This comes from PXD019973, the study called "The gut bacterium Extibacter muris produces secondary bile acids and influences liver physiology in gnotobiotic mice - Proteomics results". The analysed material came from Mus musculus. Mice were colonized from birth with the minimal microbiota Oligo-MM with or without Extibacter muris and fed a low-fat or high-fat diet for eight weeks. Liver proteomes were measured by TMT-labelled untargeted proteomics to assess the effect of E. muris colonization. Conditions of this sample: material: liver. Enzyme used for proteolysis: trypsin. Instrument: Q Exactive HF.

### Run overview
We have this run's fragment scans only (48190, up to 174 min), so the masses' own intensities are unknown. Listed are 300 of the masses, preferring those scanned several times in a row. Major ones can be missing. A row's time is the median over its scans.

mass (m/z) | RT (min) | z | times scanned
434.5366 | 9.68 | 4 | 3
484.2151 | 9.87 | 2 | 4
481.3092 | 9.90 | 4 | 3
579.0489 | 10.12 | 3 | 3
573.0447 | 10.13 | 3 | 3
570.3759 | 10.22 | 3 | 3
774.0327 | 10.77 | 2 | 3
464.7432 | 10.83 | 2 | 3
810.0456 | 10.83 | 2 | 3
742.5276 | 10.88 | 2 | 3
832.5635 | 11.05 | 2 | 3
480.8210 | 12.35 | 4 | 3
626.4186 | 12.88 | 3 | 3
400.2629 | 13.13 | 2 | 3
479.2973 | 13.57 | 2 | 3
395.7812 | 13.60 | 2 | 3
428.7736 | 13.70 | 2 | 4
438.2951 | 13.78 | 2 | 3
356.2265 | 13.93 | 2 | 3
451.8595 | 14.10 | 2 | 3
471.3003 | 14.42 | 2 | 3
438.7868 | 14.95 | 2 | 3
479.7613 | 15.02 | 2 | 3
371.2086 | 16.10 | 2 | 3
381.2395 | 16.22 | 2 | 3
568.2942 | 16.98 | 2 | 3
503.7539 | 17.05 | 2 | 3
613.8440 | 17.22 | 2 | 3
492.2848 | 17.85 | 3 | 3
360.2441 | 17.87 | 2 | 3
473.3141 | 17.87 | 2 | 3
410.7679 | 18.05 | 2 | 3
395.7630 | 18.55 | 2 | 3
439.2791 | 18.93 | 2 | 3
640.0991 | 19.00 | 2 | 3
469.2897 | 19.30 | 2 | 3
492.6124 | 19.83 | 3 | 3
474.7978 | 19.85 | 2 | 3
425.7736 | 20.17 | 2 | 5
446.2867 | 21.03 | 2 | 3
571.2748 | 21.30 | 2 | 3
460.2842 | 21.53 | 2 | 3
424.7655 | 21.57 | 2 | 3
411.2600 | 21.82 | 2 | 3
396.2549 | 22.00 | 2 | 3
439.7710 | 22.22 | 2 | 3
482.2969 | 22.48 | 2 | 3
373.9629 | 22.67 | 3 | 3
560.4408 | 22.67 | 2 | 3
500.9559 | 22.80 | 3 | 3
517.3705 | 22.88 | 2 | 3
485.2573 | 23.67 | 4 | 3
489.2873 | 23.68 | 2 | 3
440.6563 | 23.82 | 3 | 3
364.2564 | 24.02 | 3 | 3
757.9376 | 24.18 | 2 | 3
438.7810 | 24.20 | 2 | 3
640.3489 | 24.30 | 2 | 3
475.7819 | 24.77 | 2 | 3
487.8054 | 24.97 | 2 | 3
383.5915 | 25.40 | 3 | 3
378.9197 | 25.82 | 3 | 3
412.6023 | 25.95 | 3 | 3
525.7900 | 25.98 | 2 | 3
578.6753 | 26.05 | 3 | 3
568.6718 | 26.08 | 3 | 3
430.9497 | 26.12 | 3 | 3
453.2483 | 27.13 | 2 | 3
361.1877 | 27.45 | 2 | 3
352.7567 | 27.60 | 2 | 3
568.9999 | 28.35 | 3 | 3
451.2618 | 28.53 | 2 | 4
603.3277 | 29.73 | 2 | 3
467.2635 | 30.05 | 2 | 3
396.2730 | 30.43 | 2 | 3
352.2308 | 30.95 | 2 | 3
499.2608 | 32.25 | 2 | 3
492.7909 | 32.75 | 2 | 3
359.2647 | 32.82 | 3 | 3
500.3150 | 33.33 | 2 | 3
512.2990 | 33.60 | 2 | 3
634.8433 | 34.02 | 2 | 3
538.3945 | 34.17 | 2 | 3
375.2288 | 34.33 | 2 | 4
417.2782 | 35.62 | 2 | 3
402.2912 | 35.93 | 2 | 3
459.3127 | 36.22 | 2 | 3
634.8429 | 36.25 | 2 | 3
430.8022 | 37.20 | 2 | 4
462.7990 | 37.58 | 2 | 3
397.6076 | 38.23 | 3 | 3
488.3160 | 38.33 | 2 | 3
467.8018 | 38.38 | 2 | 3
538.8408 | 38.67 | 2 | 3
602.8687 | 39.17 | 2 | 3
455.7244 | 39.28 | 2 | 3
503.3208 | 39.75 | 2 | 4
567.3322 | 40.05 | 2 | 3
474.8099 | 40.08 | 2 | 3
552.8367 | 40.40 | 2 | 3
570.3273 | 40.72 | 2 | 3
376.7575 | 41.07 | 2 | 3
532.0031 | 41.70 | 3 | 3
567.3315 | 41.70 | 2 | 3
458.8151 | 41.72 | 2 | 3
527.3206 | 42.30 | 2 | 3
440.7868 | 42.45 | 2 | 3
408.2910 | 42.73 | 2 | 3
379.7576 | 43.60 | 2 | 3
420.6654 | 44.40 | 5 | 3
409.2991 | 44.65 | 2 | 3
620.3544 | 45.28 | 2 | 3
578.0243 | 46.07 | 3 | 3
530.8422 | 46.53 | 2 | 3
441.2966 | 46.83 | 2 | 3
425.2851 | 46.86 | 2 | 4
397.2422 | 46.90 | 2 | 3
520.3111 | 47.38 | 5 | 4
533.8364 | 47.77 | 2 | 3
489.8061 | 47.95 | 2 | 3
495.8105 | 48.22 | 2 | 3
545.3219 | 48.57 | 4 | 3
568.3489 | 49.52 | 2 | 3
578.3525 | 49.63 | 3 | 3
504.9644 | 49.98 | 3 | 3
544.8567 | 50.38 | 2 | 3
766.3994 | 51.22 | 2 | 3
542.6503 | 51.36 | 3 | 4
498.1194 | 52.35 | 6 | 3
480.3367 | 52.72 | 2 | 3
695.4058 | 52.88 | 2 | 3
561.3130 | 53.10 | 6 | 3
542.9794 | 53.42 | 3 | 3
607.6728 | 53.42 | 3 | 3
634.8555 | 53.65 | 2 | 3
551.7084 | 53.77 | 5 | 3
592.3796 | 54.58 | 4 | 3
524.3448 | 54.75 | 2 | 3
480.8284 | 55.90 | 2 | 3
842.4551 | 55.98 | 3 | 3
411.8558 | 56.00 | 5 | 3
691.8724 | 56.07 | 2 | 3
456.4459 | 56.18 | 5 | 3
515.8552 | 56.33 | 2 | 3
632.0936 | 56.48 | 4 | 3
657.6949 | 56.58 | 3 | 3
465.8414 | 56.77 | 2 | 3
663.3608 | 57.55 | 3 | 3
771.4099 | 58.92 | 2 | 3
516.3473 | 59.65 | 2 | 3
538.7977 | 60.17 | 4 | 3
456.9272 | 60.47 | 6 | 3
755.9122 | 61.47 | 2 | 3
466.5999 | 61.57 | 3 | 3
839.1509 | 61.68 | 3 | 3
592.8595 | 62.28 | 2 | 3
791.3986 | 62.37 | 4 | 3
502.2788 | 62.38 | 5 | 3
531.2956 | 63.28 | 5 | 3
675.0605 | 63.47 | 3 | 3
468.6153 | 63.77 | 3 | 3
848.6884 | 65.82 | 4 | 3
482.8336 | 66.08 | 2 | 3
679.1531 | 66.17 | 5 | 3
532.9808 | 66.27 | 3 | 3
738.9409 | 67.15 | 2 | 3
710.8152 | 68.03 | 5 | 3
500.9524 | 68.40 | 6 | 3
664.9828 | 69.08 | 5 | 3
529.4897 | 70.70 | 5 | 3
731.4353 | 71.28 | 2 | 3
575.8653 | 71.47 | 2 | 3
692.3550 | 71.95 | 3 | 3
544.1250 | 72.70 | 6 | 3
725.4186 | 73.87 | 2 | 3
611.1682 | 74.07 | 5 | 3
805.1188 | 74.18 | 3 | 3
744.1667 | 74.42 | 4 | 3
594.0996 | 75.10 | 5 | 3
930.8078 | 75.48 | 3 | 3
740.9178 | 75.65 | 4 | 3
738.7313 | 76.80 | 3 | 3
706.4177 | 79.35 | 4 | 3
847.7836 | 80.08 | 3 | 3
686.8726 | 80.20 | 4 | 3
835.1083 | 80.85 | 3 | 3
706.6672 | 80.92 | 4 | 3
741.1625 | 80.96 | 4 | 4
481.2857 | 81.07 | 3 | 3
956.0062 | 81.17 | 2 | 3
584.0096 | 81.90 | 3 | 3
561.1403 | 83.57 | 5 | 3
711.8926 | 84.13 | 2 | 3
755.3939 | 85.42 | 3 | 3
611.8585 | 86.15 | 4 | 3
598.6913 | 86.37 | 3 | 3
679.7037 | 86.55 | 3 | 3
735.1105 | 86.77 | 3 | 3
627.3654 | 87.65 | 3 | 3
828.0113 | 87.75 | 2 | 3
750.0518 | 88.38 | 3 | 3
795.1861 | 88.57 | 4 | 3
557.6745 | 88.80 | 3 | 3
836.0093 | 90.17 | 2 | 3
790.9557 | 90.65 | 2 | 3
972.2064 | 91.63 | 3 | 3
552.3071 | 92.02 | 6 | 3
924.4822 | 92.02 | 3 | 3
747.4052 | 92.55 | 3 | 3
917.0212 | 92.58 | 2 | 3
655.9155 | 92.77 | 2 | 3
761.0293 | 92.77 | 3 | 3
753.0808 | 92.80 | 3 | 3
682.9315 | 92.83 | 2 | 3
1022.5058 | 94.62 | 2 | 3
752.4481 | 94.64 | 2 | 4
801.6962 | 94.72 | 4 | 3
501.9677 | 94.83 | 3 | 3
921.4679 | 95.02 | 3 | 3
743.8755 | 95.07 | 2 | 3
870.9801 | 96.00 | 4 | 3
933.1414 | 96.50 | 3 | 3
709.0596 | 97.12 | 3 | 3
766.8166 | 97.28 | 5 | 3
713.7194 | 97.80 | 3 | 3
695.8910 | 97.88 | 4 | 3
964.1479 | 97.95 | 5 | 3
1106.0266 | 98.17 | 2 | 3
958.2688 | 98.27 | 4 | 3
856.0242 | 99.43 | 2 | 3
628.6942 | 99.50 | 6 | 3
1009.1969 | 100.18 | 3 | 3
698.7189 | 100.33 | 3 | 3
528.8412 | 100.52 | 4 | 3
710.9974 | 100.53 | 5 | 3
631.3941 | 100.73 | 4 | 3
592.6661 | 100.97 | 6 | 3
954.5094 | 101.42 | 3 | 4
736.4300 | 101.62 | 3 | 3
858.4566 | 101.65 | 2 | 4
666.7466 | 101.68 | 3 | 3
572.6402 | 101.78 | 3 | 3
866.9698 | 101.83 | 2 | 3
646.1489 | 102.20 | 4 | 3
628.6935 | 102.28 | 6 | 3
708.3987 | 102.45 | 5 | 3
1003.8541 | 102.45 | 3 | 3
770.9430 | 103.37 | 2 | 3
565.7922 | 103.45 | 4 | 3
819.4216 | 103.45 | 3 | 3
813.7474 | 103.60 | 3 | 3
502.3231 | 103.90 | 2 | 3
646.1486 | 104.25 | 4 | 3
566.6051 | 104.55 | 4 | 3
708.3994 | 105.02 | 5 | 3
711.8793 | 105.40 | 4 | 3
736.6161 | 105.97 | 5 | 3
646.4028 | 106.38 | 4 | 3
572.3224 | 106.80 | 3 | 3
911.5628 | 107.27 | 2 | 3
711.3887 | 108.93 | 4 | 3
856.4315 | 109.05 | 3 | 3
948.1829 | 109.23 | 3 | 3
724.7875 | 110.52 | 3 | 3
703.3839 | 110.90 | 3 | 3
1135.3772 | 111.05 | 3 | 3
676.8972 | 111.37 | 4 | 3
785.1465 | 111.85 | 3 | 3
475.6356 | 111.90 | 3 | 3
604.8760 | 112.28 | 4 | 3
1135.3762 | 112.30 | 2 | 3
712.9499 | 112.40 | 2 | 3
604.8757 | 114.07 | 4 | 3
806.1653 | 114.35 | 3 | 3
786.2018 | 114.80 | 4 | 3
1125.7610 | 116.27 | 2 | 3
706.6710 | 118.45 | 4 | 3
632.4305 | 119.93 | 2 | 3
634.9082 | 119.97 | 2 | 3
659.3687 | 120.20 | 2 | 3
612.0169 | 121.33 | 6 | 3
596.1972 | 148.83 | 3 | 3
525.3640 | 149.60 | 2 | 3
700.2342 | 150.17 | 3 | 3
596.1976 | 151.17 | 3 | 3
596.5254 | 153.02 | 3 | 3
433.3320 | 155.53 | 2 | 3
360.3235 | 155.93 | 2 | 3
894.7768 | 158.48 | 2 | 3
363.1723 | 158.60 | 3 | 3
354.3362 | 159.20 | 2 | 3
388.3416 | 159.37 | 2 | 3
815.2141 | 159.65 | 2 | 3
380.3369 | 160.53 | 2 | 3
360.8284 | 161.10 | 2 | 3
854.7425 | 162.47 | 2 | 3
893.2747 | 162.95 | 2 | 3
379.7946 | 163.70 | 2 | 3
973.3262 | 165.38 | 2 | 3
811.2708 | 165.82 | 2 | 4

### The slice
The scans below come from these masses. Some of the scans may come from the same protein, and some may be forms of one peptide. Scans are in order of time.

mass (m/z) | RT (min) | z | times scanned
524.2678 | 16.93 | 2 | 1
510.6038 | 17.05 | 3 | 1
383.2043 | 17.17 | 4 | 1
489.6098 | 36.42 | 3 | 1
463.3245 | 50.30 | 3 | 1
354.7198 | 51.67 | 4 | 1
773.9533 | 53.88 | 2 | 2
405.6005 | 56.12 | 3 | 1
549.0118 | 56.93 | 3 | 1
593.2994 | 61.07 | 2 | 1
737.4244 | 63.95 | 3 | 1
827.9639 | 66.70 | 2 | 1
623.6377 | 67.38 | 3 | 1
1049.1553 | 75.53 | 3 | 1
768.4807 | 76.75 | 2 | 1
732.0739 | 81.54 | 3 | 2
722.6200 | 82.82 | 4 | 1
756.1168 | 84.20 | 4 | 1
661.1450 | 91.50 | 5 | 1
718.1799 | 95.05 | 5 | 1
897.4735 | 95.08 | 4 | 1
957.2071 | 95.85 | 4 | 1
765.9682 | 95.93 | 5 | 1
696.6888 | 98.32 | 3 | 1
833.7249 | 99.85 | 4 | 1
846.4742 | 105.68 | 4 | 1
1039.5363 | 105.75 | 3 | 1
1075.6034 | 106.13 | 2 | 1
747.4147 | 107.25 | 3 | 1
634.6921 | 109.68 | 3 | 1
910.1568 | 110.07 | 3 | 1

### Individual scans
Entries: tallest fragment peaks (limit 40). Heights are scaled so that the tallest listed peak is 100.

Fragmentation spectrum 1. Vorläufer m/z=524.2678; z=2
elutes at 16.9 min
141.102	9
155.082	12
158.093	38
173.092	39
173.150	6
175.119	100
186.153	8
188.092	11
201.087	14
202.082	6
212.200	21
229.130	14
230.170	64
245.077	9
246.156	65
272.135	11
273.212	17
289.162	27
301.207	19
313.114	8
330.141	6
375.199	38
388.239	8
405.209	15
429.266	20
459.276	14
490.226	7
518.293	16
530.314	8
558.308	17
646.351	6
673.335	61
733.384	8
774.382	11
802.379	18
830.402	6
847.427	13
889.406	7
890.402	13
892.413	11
Peak assignments: 175.119 (y1) | 246.156 (y2) | 230.170 (tag ion) | 673.335 (b4) | 173.092 (EA-CO internal) | 158.093 (y1-NH3) | 375.199 (y3) | 429.266 (b2) | 301.207 (b1) | 802.379 (b5) | 558.308 (b3) | 273.212 (a1) | 229.130 (y2-NH3) | 201.087 (EA internal) | 774.382 (a5) | 245.077 (ED internal) | 530.314 (a3) | 490.226 (y4)
Interpretation: (+229.16)-AQEDEAR
ID confidence: 0.99
Next best: nothing close
From: Na(+)/H(+) exchange regulatory cofactor NHE-RF2 (Nherf2, Q9JHL1)

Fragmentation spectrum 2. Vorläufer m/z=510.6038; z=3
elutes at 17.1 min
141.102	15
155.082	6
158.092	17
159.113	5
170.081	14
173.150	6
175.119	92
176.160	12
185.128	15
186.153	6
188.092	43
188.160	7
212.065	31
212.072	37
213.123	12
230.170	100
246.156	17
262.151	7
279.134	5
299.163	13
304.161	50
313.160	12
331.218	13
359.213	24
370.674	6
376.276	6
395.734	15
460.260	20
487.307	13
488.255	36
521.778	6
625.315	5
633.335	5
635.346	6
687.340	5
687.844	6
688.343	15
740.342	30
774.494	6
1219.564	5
Peak assignments: 230.170 (tag ion) | 175.119 (y1) | 304.161 (y2) | 488.255 (b2) | 740.342 (b4) | 359.213 (b1) | 460.260 (a2) | 158.092 (y1-NH3) | 395.734 (y4^2) | 331.218 (a1) | 487.307 (K(+229.16)E internal) | 313.160 (b3^2) | 521.778 (y6^2) | 370.674 (b4^2) | 625.315 (b3)
Interpretation: (+229.16)-EEHDK(+229.16)EER
ID confidence: 0.99
Next best: nothing close
From: Epsin-1 (Epn1, Q80VP1)

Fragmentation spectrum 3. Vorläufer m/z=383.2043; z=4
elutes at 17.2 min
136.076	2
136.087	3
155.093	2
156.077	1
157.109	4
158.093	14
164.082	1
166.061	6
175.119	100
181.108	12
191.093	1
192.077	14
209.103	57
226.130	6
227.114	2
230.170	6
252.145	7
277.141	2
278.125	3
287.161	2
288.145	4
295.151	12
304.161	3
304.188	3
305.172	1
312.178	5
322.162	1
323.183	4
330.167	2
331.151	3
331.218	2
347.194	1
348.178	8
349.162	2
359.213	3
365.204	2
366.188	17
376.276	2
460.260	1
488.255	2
The same neutral mass as scan 2, in a different charge state and at about the same time. Shared peaks include that scan's b1, b2, y1 and y2.
Peak assignments: 175.119 (y1) | 158.093 (y1-NH3) | 230.170 (tag ion) | 157.109 (y1-H2O) | 359.213 (b1) | 304.161 (y2) | 488.255 (b2) | 331.218 (a1) | 460.260 (a2)
Interpretation: (+229.16)-EEHDK(+229.16)EER
ID confidence: 0.95
Next best: nothing close
From: Epsin-1 (Epn1, Q80VP1)

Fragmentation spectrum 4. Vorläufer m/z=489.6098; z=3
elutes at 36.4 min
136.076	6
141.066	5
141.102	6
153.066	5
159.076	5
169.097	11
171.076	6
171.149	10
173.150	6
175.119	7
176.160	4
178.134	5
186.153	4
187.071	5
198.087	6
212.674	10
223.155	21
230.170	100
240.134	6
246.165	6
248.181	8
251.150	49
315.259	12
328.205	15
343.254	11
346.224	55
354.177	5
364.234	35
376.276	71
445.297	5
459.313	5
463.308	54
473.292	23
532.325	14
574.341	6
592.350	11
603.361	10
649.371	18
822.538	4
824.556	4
Peak assignments: 230.170 (tag ion) | 376.276 (y1) | 346.224 (b3-H2O) | 463.308 (y2) | 251.150 (b2) | 364.234 (b3) | 223.155 (a2) | 649.371 (y4) | 532.325 (b5) | 592.350 (y3) | 169.097 (PA internal) | 603.361 (b6) | 574.341 (y3-H2O) | 141.102 (PA-CO internal) | 240.134 (PAA internal) | 445.297 (y2-H2O) | 141.066 (TG-H2O internal) | 187.071 (GE internal) | 354.177 (PAAN internal) | 159.076 (TG internal)
Interpretation: HLIPAANTGESK(+229.16)
ID confidence: 0.99
Next best: nothing close
From: 14-3-3 protein epsilon (Ywhae, P62259)

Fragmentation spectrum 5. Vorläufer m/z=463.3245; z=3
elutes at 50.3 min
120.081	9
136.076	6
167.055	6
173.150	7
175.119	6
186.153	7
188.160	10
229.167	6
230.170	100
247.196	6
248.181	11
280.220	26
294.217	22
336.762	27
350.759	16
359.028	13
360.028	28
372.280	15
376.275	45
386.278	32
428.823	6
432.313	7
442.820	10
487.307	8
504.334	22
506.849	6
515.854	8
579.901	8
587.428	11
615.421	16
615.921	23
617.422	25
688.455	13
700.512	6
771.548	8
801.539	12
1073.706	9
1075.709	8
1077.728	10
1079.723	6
Peak assignments: 230.170 (tag ion) | 376.275 (y1) | 386.278 (b3^2) | 617.422 (y4) | 504.334 (y3) | 442.820 (b4^2) | 487.307 (y3-NH3) | 771.548 (b3) | 506.849 (b6^2)
Interpretation: (+229.16)-ALK(+229.16)LGAK(+229.16)
ID confidence: 0.75
Next best: nothing close
From: Argininosuccinate synthase (Ass1, P16460) (or a close relative), if the peptide is right

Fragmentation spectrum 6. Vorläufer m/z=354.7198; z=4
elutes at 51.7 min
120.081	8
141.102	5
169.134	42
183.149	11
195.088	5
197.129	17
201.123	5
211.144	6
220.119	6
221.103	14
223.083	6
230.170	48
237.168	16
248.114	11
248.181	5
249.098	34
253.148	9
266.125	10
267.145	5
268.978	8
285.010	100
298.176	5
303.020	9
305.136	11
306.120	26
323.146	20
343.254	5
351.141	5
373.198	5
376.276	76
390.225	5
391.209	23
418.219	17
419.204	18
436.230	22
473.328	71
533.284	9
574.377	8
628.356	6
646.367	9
Peak assignments: 376.276 (y1) | 473.328 (y2) | 230.170 (tag ion) | 169.134 (PV-CO internal) | 249.098 (b2-NH3) | 306.120 (b3-NH3) | 436.230 (b4) | 323.146 (b3) | 419.204 (b4-NH3) | 197.129 (PV internal) | 418.219 (b4-H2O) | 237.168 (y2^2) | 248.114 (b2-H2O) | 305.136 (b3-H2O) | 183.149 (IP-CO internal) | 266.125 (b2) | 646.367 (b6) | 533.284 (b5) | 574.377 (y3) | 211.144 (IP internal) | 628.356 (b6-H2O) | 195.088 (HG internal) | 267.145 (b5^2) | 201.123 (VT internal) | 298.176 (PVT internal)
Interpretation: QHGIPIPVTPK(+229.16)
ID confidence: 0.99
Next best: nothing close
From: Argininosuccinate synthase (Ass1, P16460)

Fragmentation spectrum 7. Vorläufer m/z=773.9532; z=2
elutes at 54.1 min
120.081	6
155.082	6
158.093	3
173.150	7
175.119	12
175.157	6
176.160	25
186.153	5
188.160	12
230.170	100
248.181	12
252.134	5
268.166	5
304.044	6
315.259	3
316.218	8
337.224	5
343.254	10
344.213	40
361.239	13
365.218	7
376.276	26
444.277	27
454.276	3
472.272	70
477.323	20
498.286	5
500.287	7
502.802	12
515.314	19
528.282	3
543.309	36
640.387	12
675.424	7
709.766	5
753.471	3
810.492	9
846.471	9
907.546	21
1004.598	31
Peak assignments: 230.170 (tag ion) | 472.272 (b2) | 344.213 (b1) | 543.309 (b3) | 1004.598 (y7) | 444.277 (a2) | 376.276 (y1) | 907.546 (y6) | 477.323 (y2) | 515.314 (a3) | 640.387 (y3) | 502.802 (y7^2) | 810.492 (y5) | 316.218 (a1) | 365.218 (PPGL internal) | 155.082 (PG internal) | 268.166 (PGL internal) | 252.134 (PPG internal) | 528.282 (PPGLY internal) | 454.276 (y6^2) | 753.471 (y4)
Interpretation: (+229.16)-NQAPPGLYTK(+229.16)
ID confidence: 0.99
Next best: nothing close
From: Argininosuccinate synthase (Ass1, P16460)

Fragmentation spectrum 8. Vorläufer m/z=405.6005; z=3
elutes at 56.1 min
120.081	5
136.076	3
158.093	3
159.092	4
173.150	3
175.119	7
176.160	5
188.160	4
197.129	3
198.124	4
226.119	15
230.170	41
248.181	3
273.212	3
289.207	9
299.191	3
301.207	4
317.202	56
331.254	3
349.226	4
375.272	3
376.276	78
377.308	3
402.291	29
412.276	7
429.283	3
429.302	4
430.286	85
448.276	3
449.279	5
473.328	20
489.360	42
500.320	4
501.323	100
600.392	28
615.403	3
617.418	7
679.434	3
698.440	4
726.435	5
Peak assignments: 501.323 (b3) | 430.286 (b2) | 376.276 (y1) | 317.202 (b1) | 489.360 (y2) | 230.170 (tag ion) | 402.291 (a2) | 600.392 (y3-NH3) | 473.328 (a3) | 226.119 (PQ internal) | 289.207 (a1) | 617.418 (y3) | 412.276 (b2-H2O) | 726.435 (b5) | 349.226 (y4-NH3^2) | 698.440 (a5) | 198.124 (PQ-CO internal)
Interpretation: (+229.16)-SLAPQIK(+229.16)
ID confidence: 0.99
Next best: nothing close
From: Argininosuccinate synthase (Ass1, P16460)

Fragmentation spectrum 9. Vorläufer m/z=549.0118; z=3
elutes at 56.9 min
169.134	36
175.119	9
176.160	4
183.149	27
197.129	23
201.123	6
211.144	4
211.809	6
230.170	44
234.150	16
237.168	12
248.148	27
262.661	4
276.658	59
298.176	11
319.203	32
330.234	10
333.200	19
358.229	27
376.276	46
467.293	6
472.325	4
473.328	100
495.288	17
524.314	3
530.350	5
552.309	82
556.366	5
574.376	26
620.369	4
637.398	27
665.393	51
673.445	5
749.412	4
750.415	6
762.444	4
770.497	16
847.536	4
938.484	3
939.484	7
Compared with scan 6, this peptide measures about 229.16 Da heavier. Recurring here: that scan's y1, y2, y2^2 and y3. Shifted by that mass: that scan's b2 to 495.288, b3 to 552.309, b4 to 665.393, b5 to 762.444.
Peak assignments: 473.328 (y2) | 552.309 (b3) | 276.658 (b3^2) | 665.393 (b4) | 376.276 (y1) | 230.170 (tag ion) | 169.134 (PV-CO internal) | 637.398 (a4) | 358.229 (b1) | 248.148 (b2^2) | 183.149 (IP-CO internal) | 574.376 (y3) | 197.129 (PV internal) | 333.200 (b4^2) | 495.288 (b2) | 770.497 (y5) | 237.168 (y2^2) | 298.176 (PVT internal) | 330.234 (a1) | 467.293 (a2) | 201.123 (VT internal) | 673.445 (y4) | 556.366 (y3-H2O) | 211.144 (IP internal) | 762.444 (b5) | 524.314 (a3)
Interpretation: (+229.16)-QHGIPIPVTPK(+229.16)
ID confidence: 0.99
Next best: nothing close
From: Argininosuccinate synthase (Ass1, P16460)

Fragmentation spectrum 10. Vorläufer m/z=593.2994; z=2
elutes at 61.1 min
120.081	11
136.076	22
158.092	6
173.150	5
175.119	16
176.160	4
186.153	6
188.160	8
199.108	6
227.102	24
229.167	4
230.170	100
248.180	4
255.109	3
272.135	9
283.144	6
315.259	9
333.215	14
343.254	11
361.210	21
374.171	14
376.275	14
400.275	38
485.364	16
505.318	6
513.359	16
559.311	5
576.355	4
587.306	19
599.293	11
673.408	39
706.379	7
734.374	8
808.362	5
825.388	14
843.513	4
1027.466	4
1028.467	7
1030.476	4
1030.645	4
Peak assignments: 230.170 (tag ion) | 136.076 (imm Y) | 361.210 (b1) | 587.306 (b3) | 175.119 (y1) | 825.388 (y6) | 374.171 (PEF internal) | 333.215 (a1) | 599.293 (y4) | 120.081 (imm F) | 272.135 (y2-NH3) | 734.374 (b4) | 706.379 (a4) | 158.092 (y1-NH3) | 559.311 (a3) | 808.362 (y6-NH3)
Interpretation: (+229.16)-MPEFYNR
ID confidence: 0.99
Next best: nothing close
From: Argininosuccinate synthase (Ass1, P16460)
Probably co-isolated: (+229.16)-LGIPAEK(+229.16) (2+), giving 376.275 (y1) | 400.275 (b2) | 505.318 (y2) | 513.359 (b3) | 576.355 (y3) | 673.408 (y4) | 843.513 (y6)

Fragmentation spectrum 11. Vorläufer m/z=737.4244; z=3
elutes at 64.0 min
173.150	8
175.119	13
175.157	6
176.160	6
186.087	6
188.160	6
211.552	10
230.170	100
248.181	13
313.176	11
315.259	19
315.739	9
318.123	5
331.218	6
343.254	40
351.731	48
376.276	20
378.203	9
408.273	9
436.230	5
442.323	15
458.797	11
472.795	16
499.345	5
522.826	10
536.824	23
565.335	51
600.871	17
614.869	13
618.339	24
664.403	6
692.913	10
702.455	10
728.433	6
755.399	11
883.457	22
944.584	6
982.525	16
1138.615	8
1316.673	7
Peak assignments: 230.170 (tag ion) | 565.335 (b6^2) | 351.731 (b2^2) | 618.339 (y5) | 536.824 (b5^2) | 883.457 (y8) | 472.795 (b4^2) | 982.525 (y9) | 175.119 (y1) | 614.869 (b7^2) | 755.399 (y6) | 702.455 (b2) | 692.913 (b9^2) | 408.273 (b3^2) | 378.203 (y6^2) | 1138.615 (y11) | 664.403 (b8^2) | 728.433 (b10^2) | 186.087 (QG internal) | 944.584 (b4) | 318.123 (y2-NH3)
Interpretation: (+229.16)-K(+229.16)DLEQGVVGAHGLLC(+57.02)R
ID confidence: 0.99
Next best: nothing close
From: Glyoxylate reductase/hydroxypyruvate reductase (Grhpr, Q91Z53)

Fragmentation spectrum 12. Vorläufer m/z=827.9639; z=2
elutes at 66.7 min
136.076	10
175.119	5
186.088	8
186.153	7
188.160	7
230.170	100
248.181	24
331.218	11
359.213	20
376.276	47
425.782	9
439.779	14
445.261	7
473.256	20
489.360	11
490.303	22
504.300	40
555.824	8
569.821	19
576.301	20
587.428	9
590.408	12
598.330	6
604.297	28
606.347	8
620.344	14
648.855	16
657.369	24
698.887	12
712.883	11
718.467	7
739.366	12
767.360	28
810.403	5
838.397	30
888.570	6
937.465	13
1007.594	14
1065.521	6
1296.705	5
Peak assignments: 230.170 (tag ion) | 376.276 (y1) | 838.397 (b5) | 767.360 (b4) | 604.297 (b3) | 576.301 (a3) | 473.256 (b2) | 359.213 (b1) | 937.465 (b6) | 739.366 (a4) | 590.408 (y3) | 331.218 (a1) | 489.360 (y2) | 136.076 (imm Y) | 718.467 (y4) | 445.261 (a2) | 888.570 (y6) | 1065.521 (b7) | 810.403 (a5)
Interpretation: (+229.16)-ENMYAVQTLK(+229.16)
ID confidence: 0.99
Next best: nothing close
From: Epsin-1 (Epn1, Q80VP1)

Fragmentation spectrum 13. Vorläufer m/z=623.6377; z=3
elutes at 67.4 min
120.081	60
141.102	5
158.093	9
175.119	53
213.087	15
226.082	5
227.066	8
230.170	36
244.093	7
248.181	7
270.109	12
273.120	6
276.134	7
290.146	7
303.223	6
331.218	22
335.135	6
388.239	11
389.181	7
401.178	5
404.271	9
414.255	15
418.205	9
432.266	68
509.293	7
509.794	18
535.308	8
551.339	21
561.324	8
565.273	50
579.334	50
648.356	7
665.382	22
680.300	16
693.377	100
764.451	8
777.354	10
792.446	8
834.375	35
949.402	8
Peak assignments: 693.377 (b4) | 432.266 (b2) | 120.081 (imm F) | 175.119 (y1) | 565.273 (y4) | 579.334 (b3) | 230.170 (tag ion) | 834.375 (y7) | 331.218 (b1) | 665.382 (a4) | 551.339 (a3) | 680.300 (y5) | 414.255 (b2-H2O) | 213.087 (PD internal) | 270.109 (DGP internal) | 777.354 (y6) | 158.093 (y1-NH3) | 404.271 (a2) | 418.205 (y3) | 949.402 (y8) | 764.451 (a5) | 792.446 (b5) | 561.324 (b3-H2O) | 290.146 (y2) | 244.093 (QD internal) | 276.134 (FQ internal) | 389.181 (y6^2) | 273.120 (y2-NH3) | 303.223 (a1) | 401.178 (y3-NH3)
Interpretation: (+229.16)-TTFNVQDGPDFQDR
ID confidence: 0.99
Next best: nothing close
From: Thioredoxin, mitochondrial (Txn2, P97493)

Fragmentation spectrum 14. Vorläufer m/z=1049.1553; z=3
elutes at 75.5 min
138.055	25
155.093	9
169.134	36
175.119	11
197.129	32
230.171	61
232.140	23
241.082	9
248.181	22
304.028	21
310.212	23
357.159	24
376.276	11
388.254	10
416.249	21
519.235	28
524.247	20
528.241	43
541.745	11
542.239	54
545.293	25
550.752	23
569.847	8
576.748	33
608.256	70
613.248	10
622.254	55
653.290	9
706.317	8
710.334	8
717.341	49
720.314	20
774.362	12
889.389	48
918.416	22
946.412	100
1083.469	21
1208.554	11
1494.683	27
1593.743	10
Peak assignments: 946.412 (b7) | 230.171 (tag ion) | 622.254 (b9^2) | 542.239 (b8^2) | 717.341 (b4) | 889.389 (b6) | 169.134 (PV-CO internal) | 197.129 (PV internal) | 1494.683 (y13) | 545.293 (b2) | 357.159 (C(+57.02)PV internal) | 310.212 (PVL internal) | 232.140 (y2) | 918.416 (a7) | 1083.469 (b8) | 416.249 (b1) | 720.314 (b11^2) | 524.247 (y4) | 774.362 (b5) | 1208.554 (y10) | 175.119 (y1) | 1593.743 (y14) | 388.254 (a1) | 613.248 (b9-H2O^2) | 653.290 (y5) | 710.334 (y12-H2O^2)
Interpretation: (+229.16)-WEGDGN(+0.98)GHC(+57.02)PVLVGTQAQVQEEYEGR
ID confidence: 0.99
Next best: nothing close
From: Polymeric immunoglobulin receptor (Pigr, O70570)

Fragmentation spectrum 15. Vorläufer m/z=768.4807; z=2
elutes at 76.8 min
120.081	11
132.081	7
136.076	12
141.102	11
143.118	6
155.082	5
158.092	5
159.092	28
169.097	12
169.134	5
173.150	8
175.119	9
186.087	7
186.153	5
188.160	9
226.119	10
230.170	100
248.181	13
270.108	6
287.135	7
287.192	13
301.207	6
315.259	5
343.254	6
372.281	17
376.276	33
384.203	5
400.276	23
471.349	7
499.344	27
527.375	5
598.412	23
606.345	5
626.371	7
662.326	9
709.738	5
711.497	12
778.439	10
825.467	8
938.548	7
Peak assignments: 230.170 (tag ion) | 376.276 (y1) | 499.344 (b3) | 400.276 (b2) | 598.412 (b4) | 372.281 (a2) | 287.192 (b1) | 136.076 (imm Y) | 711.497 (b5) | 825.467 (y5) | 471.349 (a3) | 938.548 (y6) | 287.135 (AQS internal) | 626.371 (y3)
Interpretation: (+229.16)-GIVVLAQSYK(+229.16)
ID confidence: 0.99
Next best: nothing close
From: Aldo-keto reductase family 1, member C19 (Akr1c19, G3X9Y6)

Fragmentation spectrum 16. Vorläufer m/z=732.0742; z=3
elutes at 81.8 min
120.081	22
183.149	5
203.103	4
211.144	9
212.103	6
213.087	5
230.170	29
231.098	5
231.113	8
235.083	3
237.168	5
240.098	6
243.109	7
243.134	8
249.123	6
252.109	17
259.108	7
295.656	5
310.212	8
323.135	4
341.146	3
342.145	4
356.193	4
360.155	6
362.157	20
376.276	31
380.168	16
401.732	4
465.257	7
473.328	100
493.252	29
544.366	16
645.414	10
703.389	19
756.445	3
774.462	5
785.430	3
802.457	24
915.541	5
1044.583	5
Peak assignments: nothing assigned
Interpretation: unassigned

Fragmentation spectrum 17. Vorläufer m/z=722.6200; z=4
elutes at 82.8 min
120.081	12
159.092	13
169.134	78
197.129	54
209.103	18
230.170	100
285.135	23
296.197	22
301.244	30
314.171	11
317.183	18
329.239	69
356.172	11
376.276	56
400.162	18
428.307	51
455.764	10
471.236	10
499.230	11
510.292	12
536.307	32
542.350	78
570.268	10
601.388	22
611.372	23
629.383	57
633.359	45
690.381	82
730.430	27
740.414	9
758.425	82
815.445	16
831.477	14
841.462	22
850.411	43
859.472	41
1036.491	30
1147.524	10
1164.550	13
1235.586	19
Peak assignments: 230.170 (tag ion) | 690.381 (y4) | 758.425 (b5) | 542.350 (b3) | 169.134 (PV-CO internal) | 329.239 (b1) | 629.383 (b4) | 376.276 (y1) | 197.129 (PV internal) | 428.307 (b2) | 633.359 (y3) | 850.411 (y5) | 859.472 (b6) | 536.307 (y2) | 1036.491 (y6) | 301.244 (a1) | 730.430 (a5) | 611.372 (b4-H2O) | 285.135 (FH internal) | 841.462 (b6-H2O) | 601.388 (a4) | 296.197 (PVV internal) | 1235.586 (y8) | 209.103 (HA internal) | 400.162 (DFH internal) | 317.183 (y3^2) | 831.477 (a6) | 1164.550 (y7) | 159.092 (imm W) | 510.292 (PVVVD internal) | 120.081 (imm F) | 499.230 (VDFH internal) | 356.172 (FHA internal) | 314.171 (VVD internal) | 1147.524 (y7-NH3) | 740.414 (b5-H2O)
Interpretation: (+229.16)-VVNSETPVVVDFHAQWC(+57.02)GPC(+57.02)K(+229.16)
ID confidence: 0.99
Next best: nothing close
From: Thioredoxin, mitochondrial (Txn2, P97493)

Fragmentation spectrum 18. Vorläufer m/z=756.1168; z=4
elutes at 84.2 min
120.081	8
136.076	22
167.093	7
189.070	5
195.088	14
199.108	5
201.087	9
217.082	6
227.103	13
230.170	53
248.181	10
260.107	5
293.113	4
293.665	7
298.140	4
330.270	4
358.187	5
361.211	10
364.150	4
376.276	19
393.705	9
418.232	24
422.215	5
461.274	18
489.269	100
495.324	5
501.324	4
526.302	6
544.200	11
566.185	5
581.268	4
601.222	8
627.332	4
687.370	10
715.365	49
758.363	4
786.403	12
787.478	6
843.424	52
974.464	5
Peak assignments: 489.269 (b3) | 230.170 (tag ion) | 843.424 (b7) | 715.365 (b5) | 418.232 (b2) | 136.076 (imm Y) | 461.274 (a3) | 195.088 (GH internal) | 227.103 (PE internal) | 786.403 (b6) | 544.200 (y5) | 687.370 (a5) | 361.211 (b1) | 201.087 (EA internal) | 120.081 (imm F) | 601.222 (y6) | 167.093 (GH-CO internal) | 217.082 (y2-H2O) | 495.324 (K(+229.16)H internal) | 260.107 (AGM internal) | 974.464 (b8) | 189.070 (GM internal) | 199.108 (PE-CO internal) | 298.140 (APE internal) | 364.150 (AEY internal) | 293.113 (EY internal)
Interpretation: (+229.16)-MGAPEAGMAEYLFDK(+229.16)HTLGHGDES
ID confidence: 0.90
Next best: nothing close
From: Ferritin heavy chain (Fth1, P09528)

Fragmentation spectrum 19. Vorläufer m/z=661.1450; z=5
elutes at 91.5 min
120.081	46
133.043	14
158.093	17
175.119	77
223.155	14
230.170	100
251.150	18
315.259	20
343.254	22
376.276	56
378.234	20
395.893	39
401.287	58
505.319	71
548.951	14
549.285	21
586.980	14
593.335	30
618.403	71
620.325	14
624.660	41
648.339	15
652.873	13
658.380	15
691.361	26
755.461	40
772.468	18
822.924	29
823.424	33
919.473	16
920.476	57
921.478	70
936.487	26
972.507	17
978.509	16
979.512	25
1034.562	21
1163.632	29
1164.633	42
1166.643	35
Peak assignments: 230.170 (tag ion) | 505.319 (y2) | 618.403 (y3) | 376.276 (y1) | 624.660 (b12^3) | 755.461 (y4) | 395.893 (b6^3) | 823.424 (b10^2+i) | 593.335 (b6^2) | 822.924 (b10^2) | 936.487 (b12^2) | 549.285 (b10^3+i) | 378.234 (y4^2) | 648.339 (b13^3) | 548.951 (b10^3) | 133.043 (imm C(cam))
Interpretation: (+229.16)-K(+229.16)PDRDDWESGLNAMEC(+57.02)ALHLEK(+229.16)
ID confidence: 0.90
Next best: nothing close
From: Ferritin heavy chain (Fth1, P09528)

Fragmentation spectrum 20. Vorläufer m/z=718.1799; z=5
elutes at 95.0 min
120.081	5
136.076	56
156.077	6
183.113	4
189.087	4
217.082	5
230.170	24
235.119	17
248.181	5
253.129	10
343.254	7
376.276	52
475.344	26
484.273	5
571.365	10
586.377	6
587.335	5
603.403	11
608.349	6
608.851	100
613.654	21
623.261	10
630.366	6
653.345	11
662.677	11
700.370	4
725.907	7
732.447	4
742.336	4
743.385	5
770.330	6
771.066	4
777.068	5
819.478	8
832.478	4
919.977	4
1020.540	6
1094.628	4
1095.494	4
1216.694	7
Peak assignments: 608.851 (b7^2) | 136.076 (imm Y) | 376.276 (y1) | 475.344 (y2) | 230.170 (tag ion) | 613.654 (b12^3) | 235.119 (PH internal) | 603.403 (y3) | 662.677 (b13^3) | 623.261 (PHLC(+57.02)D internal) | 819.478 (y5) | 343.254 (b1) | 725.907 (b9^2) | 1216.694 (b7) | 630.366 (b4) | 586.377 (y3-NH3) | 770.330 (PHLC(+57.02)DF internal) | 120.081 (imm F) | 484.273 (b9^3) | 777.068 (b16^3) | 217.082 (TD internal) | 587.335 (DK(+229.16)N internal) | 743.385 (b15^3) | 700.370 (b14^3) | 732.447 (y4) | 189.087 (TD-CO internal) | 919.977 (b12^2)
Interpretation: (+229.16)-LATDK(+229.16)NDPHLC(+57.02)DFIETYYLSEQVK(+229.16)
ID confidence: 0.99
Next best: nothing close
From: Ferritin heavy chain (Fth1, P09528)

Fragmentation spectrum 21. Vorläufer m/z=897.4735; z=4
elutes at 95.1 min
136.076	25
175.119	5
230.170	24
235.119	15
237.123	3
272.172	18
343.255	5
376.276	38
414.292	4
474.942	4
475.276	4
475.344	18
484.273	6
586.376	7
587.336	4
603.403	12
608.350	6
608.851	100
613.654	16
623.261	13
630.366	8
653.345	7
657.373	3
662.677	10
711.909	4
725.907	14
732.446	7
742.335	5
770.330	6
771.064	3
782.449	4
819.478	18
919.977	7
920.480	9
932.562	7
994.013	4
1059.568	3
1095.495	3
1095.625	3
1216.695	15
Same neutral mass as scan 20, at another charge and at about the same time. Recurring here: that scan's b12^2, b12^3, b13^3, y1, y2, y3, y4 and y5.
Peak assignments: 608.851 (b7^2) | 376.276 (y1) | 136.076 (imm Y) | 230.170 (tag ion) | 819.478 (y5) | 475.344 (y2) | 613.654 (b12^3) | 235.119 (PH internal) | 1216.695 (b7) | 725.907 (b9^2) | 623.261 (PHLC(+57.02)D internal) | 603.403 (y3) | 662.677 (b13^3) | 920.480 (b12^2+i) | 630.366 (b4) | 932.562 (y6) | 919.977 (b12^2) | 732.446 (y4) | 586.376 (y3-NH3) | 770.330 (PHLC(+57.02)DF internal) | 484.273 (b9^3) | 343.255 (b1) | 587.336 (DK(+229.16)N internal) | 782.449 (b10^2) | 414.292 (b2) | 1095.625 (y7) | 657.373 (b8^2)
Interpretation: (+229.16)-LATDK(+229.16)NDPHLC(+57.02)DFIETYYLSEQVK(+229.16)
ID confidence: 0.99
Next best: nothing close
From: Ferritin heavy chain (Fth1, P09528)

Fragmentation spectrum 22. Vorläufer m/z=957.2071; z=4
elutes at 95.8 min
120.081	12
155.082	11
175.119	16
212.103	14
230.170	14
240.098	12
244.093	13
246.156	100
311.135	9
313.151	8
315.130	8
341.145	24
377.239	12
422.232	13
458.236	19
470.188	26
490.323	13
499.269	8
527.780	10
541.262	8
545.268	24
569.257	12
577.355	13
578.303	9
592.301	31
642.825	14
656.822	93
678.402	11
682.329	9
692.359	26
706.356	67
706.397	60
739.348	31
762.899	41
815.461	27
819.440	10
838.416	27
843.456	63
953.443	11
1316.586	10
Peak assignments: 246.156 (y2) | 656.822 (b10^2) | 706.356 (b11^2) | 843.456 (b5) | 706.397 (b4) | 762.899 (b12^2) | 592.301 (b9^2) | 739.348 (y7) | 838.416 (y8) | 815.461 (a5) | 470.188 (PGGEE internal) | 341.145 (PGGE internal) | 545.268 (y5) | 458.236 (y4) | 175.119 (y1) | 212.103 (PGG internal) | 230.170 (tag ion) | 490.323 (b2) | 422.232 (b5^2) | 244.093 (GGE internal) | 577.355 (b3) | 569.257 (PGGEEV internal) | 377.239 (b1) | 120.081 (imm F) | 678.402 (a4) | 953.443 (y9) | 155.082 (PG internal) | 1316.586 (y12) | 527.780 (b8^2) | 819.440 (b13^2) | 682.329 (y6) | 315.130 (AGAD internal) | 499.269 (b7^2)
Interpretation: (+229.16)-FLSEHPGGEEVLLEQAGADATESFEDVGHSPDAR
ID confidence: 0.99
Next best: nothing close
From: Cytochrome b5 type B (Cyb5b, Q9CQX2)

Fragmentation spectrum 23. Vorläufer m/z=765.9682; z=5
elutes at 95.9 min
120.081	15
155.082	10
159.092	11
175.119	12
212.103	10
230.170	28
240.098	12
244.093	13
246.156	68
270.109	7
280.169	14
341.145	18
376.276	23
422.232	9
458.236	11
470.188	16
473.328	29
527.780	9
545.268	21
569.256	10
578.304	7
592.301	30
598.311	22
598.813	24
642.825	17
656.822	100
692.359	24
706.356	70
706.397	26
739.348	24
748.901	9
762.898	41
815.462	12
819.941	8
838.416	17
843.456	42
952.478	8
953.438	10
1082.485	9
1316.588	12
The same neutral mass as scan 22, in a different charge state and at about the same time. Shared peaks include scan 22's y1, y2, y4, y5, y7, y8, y9 and y12.
Peak assignments: 656.822 (b10^2) | 706.356 (b11^2) | 246.156 (y2) | 843.456 (b5) | 762.898 (b12^2) | 592.301 (b9^2) | 230.170 (tag ion) | 706.397 (b4) | 739.348 (y7) | 545.268 (y5) | 341.145 (PGGE internal) | 838.416 (y8) | 470.188 (PGGEE internal) | 120.081 (imm F) | 244.093 (GGE internal) | 815.462 (a5) | 175.119 (y1) | 1316.588 (y12) | 458.236 (y4) | 212.103 (PGG internal) | 569.256 (PGGEEV internal) | 155.082 (PG internal) | 953.438 (y9) | 1082.485 (y10) | 527.780 (b8^2) | 422.232 (b5^2)
Interpretation: (+229.16)-FLSEHPGGEEVLLEQAGADATESFEDVGHSPDAR
ID confidence: 0.90
Next best: nothing close
From: Cytochrome b5 type B (Cyb5b, Q9CQX2)

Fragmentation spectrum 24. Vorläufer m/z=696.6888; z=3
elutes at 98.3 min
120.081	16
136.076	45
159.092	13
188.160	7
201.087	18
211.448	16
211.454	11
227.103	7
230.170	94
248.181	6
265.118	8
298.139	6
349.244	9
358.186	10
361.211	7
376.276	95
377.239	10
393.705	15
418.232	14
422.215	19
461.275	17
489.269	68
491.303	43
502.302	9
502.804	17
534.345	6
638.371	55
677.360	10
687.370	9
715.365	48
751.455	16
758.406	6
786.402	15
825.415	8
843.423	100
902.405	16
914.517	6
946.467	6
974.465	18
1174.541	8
Compared with scan 18, this peptide measures about 933.39 Da lighter. Shared peaks include scan 18's b1, b2, b3, b5, b6, b7 and b8.
Peak assignments: 843.423 (b7) | 376.276 (y1) | 230.170 (tag ion) | 489.269 (b3) | 638.371 (y3) | 715.365 (b5) | 136.076 (imm Y) | 491.303 (y2) | 974.465 (b8) | 201.087 (EA internal) | 461.275 (a3) | 120.081 (imm F) | 751.455 (y4) | 786.402 (b6) | 418.232 (b2) | 687.370 (a5) | 1174.541 (b10) | 825.415 (b7-H2O) | 361.211 (b1) | 227.103 (PE internal) | 914.517 (y5) | 758.406 (a6) | 946.467 (a8) | 298.139 (APE internal)
Interpretation: (+229.16)-MGAPEAGMAEYLFDK(+229.16)
ID confidence: 0.99
Next best: nothing close
From: Ferritin heavy chain (Fth1, P09528)

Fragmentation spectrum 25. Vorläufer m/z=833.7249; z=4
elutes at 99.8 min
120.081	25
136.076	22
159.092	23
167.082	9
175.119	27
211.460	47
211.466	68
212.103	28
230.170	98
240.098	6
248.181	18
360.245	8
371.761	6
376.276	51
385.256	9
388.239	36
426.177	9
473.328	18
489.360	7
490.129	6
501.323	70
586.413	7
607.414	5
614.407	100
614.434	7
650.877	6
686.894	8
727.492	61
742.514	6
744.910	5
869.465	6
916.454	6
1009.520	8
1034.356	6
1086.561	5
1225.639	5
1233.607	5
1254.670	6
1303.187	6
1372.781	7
Peak assignments: 614.407 (b4) | 230.170 (tag ion) | 501.323 (b3) | 727.492 (b5) | 388.239 (b2) | 212.103 (PN internal) | 175.119 (y1) | 159.092 (imm W) | 473.328 (a3) | 385.256 (y3) | 686.894 (y9^2) | 360.245 (a2) | 586.413 (a4) | 1372.781 (y9) | 1254.670 (y17^2) | 1303.187 (y18^2) | 371.761 (y4^2) | 742.514 (y4)
Interpretation: (+229.16)-GTILLPNMSSMLK(+229.16)DESVWEK(+229.16)PLR
ID confidence: 0.90
Next best: nothing close
From: Cytochrome P450 2D9 (Cyp2d9, P11714)

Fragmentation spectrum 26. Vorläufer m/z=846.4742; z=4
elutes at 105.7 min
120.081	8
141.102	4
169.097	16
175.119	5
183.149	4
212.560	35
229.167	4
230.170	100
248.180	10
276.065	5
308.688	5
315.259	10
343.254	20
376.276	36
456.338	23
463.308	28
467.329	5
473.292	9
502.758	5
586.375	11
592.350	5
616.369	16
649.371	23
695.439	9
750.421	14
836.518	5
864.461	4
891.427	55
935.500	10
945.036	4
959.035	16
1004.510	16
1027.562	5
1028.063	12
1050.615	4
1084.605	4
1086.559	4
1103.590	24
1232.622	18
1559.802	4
Relative to scan 4, this peptide measures about 1916.06 Da heavier. Recurring here: scan 4's y1, y2, y3 and y4.
Peak assignments: 230.170 (tag ion) | 891.427 (b5) | 376.276 (y1) | 463.308 (y2) | 1103.590 (y9) | 456.338 (b2) | 649.371 (y4) | 343.254 (b1) | 1232.622 (b8) | 616.369 (b3) | 169.097 (PA internal) | 959.035 (b12^2) | 1004.510 (b6) | 750.421 (y5) | 1028.063 (b13^2+i) | 586.375 (LDK(+229.16) internal) | 315.259 (a1) | 935.500 (y7) | 473.292 (DK(+229.16) internal) | 1027.562 (b13^2) | 592.350 (y3) | 276.065 (C(+57.02)D internal) | 141.102 (PA-CO internal) | 1086.559 (y9-NH3) | 864.461 (y6) | 1559.802 (b11)
Interpretation: (+229.16)-LIC(+57.02)C(+57.02)DILDVLDK(+229.16)HLIPAANTGESK(+229.16)
ID confidence: 0.99
Next best: nothing close
From: 14-3-3 protein epsilon (Ywhae, P62259)

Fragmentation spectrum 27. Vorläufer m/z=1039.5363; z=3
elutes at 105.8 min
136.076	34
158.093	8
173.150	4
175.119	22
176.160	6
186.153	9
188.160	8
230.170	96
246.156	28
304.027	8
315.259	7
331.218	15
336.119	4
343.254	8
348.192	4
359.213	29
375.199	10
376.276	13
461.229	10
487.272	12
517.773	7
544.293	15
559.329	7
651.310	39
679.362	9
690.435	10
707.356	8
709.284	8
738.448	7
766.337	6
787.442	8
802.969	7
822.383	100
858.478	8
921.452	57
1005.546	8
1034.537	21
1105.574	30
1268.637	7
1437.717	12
Peak assignments: 822.383 (b5) | 230.170 (tag ion) | 921.452 (b6) | 651.310 (y5) | 136.076 (imm Y) | 1105.574 (b8) | 359.213 (b1) | 246.156 (y2) | 175.119 (y1) | 1034.537 (b7) | 331.218 (a1) | 544.293 (b3) | 1437.717 (y10) | 487.272 (b2) | 375.199 (y3) | 679.362 (a4) | 158.093 (y1-NH3) | 707.356 (b4) | 1268.637 (b9) | 766.337 (y6) | 336.119 (GYD internal) | 348.192 (IAY internal)
Interpretation: (+229.16)-EQGYDVIAYLANIGQK(+229.16)EDFEEAR
ID confidence: 0.99
Next best: nothing close
From: Argininosuccinate synthase (Ass1, P16460)

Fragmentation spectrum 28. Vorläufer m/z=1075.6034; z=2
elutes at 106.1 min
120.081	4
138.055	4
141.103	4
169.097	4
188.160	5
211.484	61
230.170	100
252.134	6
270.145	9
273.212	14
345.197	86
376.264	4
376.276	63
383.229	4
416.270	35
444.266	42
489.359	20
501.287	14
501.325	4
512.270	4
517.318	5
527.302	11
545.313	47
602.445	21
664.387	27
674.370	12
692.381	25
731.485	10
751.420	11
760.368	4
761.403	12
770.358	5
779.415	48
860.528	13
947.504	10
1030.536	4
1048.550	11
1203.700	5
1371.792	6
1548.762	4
Peak assignments: 230.170 (tag ion) | 345.197 (b1) | 376.276 (y1) | 779.415 (b5) | 545.313 (b3) | 444.266 (b2) | 416.270 (a2) | 664.387 (a4) | 692.381 (b4) | 602.445 (y3) | 489.359 (y2) | 860.528 (y5) | 761.403 (b5-H2O) | 674.370 (b4-H2O) | 527.302 (b3-H2O) | 1048.550 (b8) | 751.420 (a5) | 731.485 (y4) | 947.504 (b7) | 270.145 (PAT internal) | 252.134 (PAT-H2O internal) | 1371.792 (y10) | 517.318 (a3) | 1203.700 (y8) | 141.103 (PA-CO internal) | 1030.536 (b8-H2O) | 169.097 (PA internal) | 383.229 (PATI internal) | 120.081 (imm F) | 1548.762 (b12) | 512.270 (PATIE internal)
Interpretation: (+229.16)-DVTFSPATIEEELIK(+229.16)
ID confidence: 0.99
Next best: nothing close
From: Mesencephalic astrocyte-derived neurotrophic factor (Manf, Q9CXI5)

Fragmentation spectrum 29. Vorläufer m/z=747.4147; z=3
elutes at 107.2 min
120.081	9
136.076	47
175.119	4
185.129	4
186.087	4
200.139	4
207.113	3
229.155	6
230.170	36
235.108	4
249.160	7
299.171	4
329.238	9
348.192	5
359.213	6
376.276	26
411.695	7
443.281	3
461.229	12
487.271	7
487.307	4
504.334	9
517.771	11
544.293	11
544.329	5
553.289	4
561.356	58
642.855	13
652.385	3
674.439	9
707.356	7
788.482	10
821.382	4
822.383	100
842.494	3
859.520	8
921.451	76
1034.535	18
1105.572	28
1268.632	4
Relative to scan 27, this peptide measures about 876.36 Da lighter. The peaks in common include that scan's b2, b3, b4, b5, b6, b7, b8 and b9. Shifted by that mass: scan 27's y10 to 561.356 (y3 here).
Peak assignments: 822.383 (b5) | 921.451 (b6) | 561.356 (y3) | 136.076 (imm Y) | 230.170 (tag ion) | 1105.572 (b8) | 376.276 (y1) | 1034.535 (b7) | 544.293 (b3) | 788.482 (y5) | 504.334 (y2) | 674.439 (y4) | 859.520 (y6) | 707.356 (b4) | 487.271 (b2) | 359.213 (b1) | 348.192 (IAY internal) | 544.329 (y3-NH3) | 185.129 (IA internal) | 235.108 (AY internal) | 186.087 (QG internal) | 299.171 (LAN internal) | 1268.632 (b9) | 487.307 (y2-NH3) | 842.494 (y6-NH3) | 207.113 (AY-CO internal)
Interpretation: (+229.16)-EQGYDVIAYLANIGQK(+229.16)
ID confidence: 0.99
Next best: nothing close
From: Argininosuccinate synthase (Ass1, P16460)

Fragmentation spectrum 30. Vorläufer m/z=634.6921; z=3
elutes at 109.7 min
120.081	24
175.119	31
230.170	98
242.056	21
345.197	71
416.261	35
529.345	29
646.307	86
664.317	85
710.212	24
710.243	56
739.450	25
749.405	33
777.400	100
Peak assignments: 777.400 (b5) | 230.170 (tag ion) | 646.307 (b4-H2O) | 664.317 (b4) | 345.197 (b1) | 416.261 (y4) | 749.405 (a5) | 175.119 (y1) | 529.345 (y5) | 739.450 (y7-NH3)
Interpretation: (+229.16)-N(+0.98)TMSLLAANNLLAGLR
ID confidence: 0.90
Next best: nothing close
From: Glyoxylate reductase/hydroxypyruvate reductase (Grhpr, Q91Z53)

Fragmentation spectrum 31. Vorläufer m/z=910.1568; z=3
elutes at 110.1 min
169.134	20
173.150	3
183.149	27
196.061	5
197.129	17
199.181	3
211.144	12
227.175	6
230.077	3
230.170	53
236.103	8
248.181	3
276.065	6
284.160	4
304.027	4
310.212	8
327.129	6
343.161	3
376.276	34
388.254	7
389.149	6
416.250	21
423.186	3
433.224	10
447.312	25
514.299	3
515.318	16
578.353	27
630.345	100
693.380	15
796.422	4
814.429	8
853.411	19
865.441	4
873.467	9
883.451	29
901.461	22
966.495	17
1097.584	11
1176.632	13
Peak assignments: 630.345 (b3) | 230.170 (tag ion) | 376.276 (y1) | 883.451 (b6-H2O) | 183.149 (PI-CO internal) | 578.353 (y3) | 447.312 (y2) | 901.461 (b6) | 416.250 (b1) | 169.134 (PV-CO internal) | 853.411 (y5) | 966.495 (y6) | 197.129 (PV internal) | 515.318 (b2) | 693.380 (y4) | 1176.632 (y8) | 211.144 (PI internal) | 1097.584 (b8) | 873.467 (a6) | 814.429 (b5) | 310.212 (PVL internal) | 388.254 (a1) | 389.149 (LC(+57.02)D internal) | 276.065 (C(+57.02)D internal) | 327.129 (NDP internal) | 227.175 (LL internal) | 284.160 (SPV internal) | 796.422 (b5-H2O) | 230.077 (ND internal) | 199.181 (LL-CO internal) | 343.161 (LND internal)
Interpretation: (+229.16)-WVDPSSPVLLNDPILC(+57.02)DMAK(+229.16)
ID confidence: 0.99
Next best: nothing close
From: Aldo-keto reductase family 1, member C19 (Akr1c19, G3X9Y6)

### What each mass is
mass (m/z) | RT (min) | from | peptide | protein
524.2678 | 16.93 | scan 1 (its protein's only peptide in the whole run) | (+229.16)-AQEDEAR | Nherf2 (rests on one peptide)
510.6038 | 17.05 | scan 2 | (+229.16)-EEHDK(+229.16)EER | Epn1
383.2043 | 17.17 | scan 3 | (+229.16)-EEHDK(+229.16)EER | Epn1
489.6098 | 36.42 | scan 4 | HLIPAANTGESK(+229.16) | Ywhae
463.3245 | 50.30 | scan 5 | (+229.16)-ALK(+229.16)LGAK(+229.16) (uncertain) | Ass1 (or a close relative), if the peptide is right
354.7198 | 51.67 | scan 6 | QHGIPIPVTPK(+229.16) | Ass1
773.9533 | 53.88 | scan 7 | (+229.16)-NQAPPGLYTK(+229.16) | Ass1
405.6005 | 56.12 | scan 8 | (+229.16)-SLAPQIK(+229.16) | Ass1
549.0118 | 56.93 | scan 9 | (+229.16)-QHGIPIPVTPK(+229.16) | Ass1
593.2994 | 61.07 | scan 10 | (+229.16)-MPEFYNR | Ass1
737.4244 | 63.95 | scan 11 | (+229.16)-K(+229.16)DLEQGVVGAHGLLC(+57.02)R | Grhpr
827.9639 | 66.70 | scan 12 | (+229.16)-ENMYAVQTLK(+229.16) | Epn1
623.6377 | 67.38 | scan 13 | (+229.16)-TTFNVQDGPDFQDR | Txn2
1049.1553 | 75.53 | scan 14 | (+229.16)-WEGDGN(+0.98)GHC(+57.02)PVLVGTQAQVQEEYEGR | Pigr
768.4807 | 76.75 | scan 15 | (+229.16)-GIVVLAQSYK(+229.16) | Akr1c19
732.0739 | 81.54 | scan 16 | not assigned | -
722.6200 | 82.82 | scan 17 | (+229.16)-VVNSETPVVVDFHAQWC(+57.02)GPC(+57.02)K(+229.16) | Txn2
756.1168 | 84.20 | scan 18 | (+229.16)-MGAPEAGMAEYLFDK(+229.16)HTLGHGDES | Fth1
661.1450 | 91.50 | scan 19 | (+229.16)-K(+229.16)PDRDDWESGLNAMEC(+57.02)ALHLEK(+229.16) | Fth1
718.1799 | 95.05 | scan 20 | (+229.16)-LATDK(+229.16)NDPHLC(+57.02)DFIETYYLSEQVK(+229.16) | Fth1
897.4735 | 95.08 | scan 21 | (+229.16)-LATDK(+229.16)NDPHLC(+57.02)DFIETYYLSEQVK(+229.16) | Fth1
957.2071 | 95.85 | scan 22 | (+229.16)-FLSEHPGGEEVLLEQAGADATESFEDVGHSPDAR | Cyb5b
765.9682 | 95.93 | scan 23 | (+229.16)-FLSEHPGGEEVLLEQAGADATESFEDVGHSPDAR | Cyb5b
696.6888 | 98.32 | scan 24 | (+229.16)-MGAPEAGMAEYLFDK(+229.16) | Fth1
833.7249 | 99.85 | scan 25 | (+229.16)-GTILLPNMSSMLK(+229.16)DESVWEK(+229.16)PLR | Cyp2d9
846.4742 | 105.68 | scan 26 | (+229.16)-LIC(+57.02)C(+57.02)DILDVLDK(+229.16)HLIPAANTGESK(+229.16) | Ywhae
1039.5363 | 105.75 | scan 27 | (+229.16)-EQGYDVIAYLANIGQK(+229.16)EDFEEAR | Ass1
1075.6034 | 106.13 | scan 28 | (+229.16)-DVTFSPATIEEELIK(+229.16) | Manf
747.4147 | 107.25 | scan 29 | (+229.16)-EQGYDVIAYLANIGQK(+229.16) | Ass1
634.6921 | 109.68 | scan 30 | (+229.16)-N(+0.98)TMSLLAANNLLAGLR | Grhpr
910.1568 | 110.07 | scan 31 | (+229.16)-WVDPSSPVLLNDPILC(+57.02)DMAK(+229.16) | Akr1c19

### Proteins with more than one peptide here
- Scans 2, 3 and 12: 2 peptides of Epsin-1 (Epn1, Q80VP1). These scans cover residues 98-107 and 222-229 of its 575 residues.
- Scans 4 and 26: 2 peptides of 14-3-3 protein epsilon (Ywhae, P62259). These scans cover residues 95-118 of its 255 residues.
- Scans 6, 7, 8, 9, 10, 27 and 29: 6 peptides of Argininosuccinate synthase (Ass1, P16460). These scans cover residues 26-48, 134-140, 147-153, 166-176 and 200-209 of its 412 residues. Scan 5 may belong here too.
- Scans 11 and 30: 2 peptides of Glyoxylate reductase/hydroxypyruvate reductase (Grhpr, Q91Z53). These scans cover residues 43-58 and 303-318 of its 328 residues.
- Scans 13 and 17: 2 peptides of Thioredoxin, mitochondrial (Txn2, P97493). These scans cover residues 60-94 of its 166 residues.
- Scans 15 and 31: 2 peptides of Aldo-keto reductase family 1, member C19 (Akr1c19, G3X9Y6). These scans cover residues 227-246 and 264-273 of its 323 residues.
- Scans 18, 19, 20, 21 and 24: 4 peptides of Ferritin heavy chain (Fth1, P09528). These scans cover residues 88-109, 121-144 and 159-182 of its 182 residues.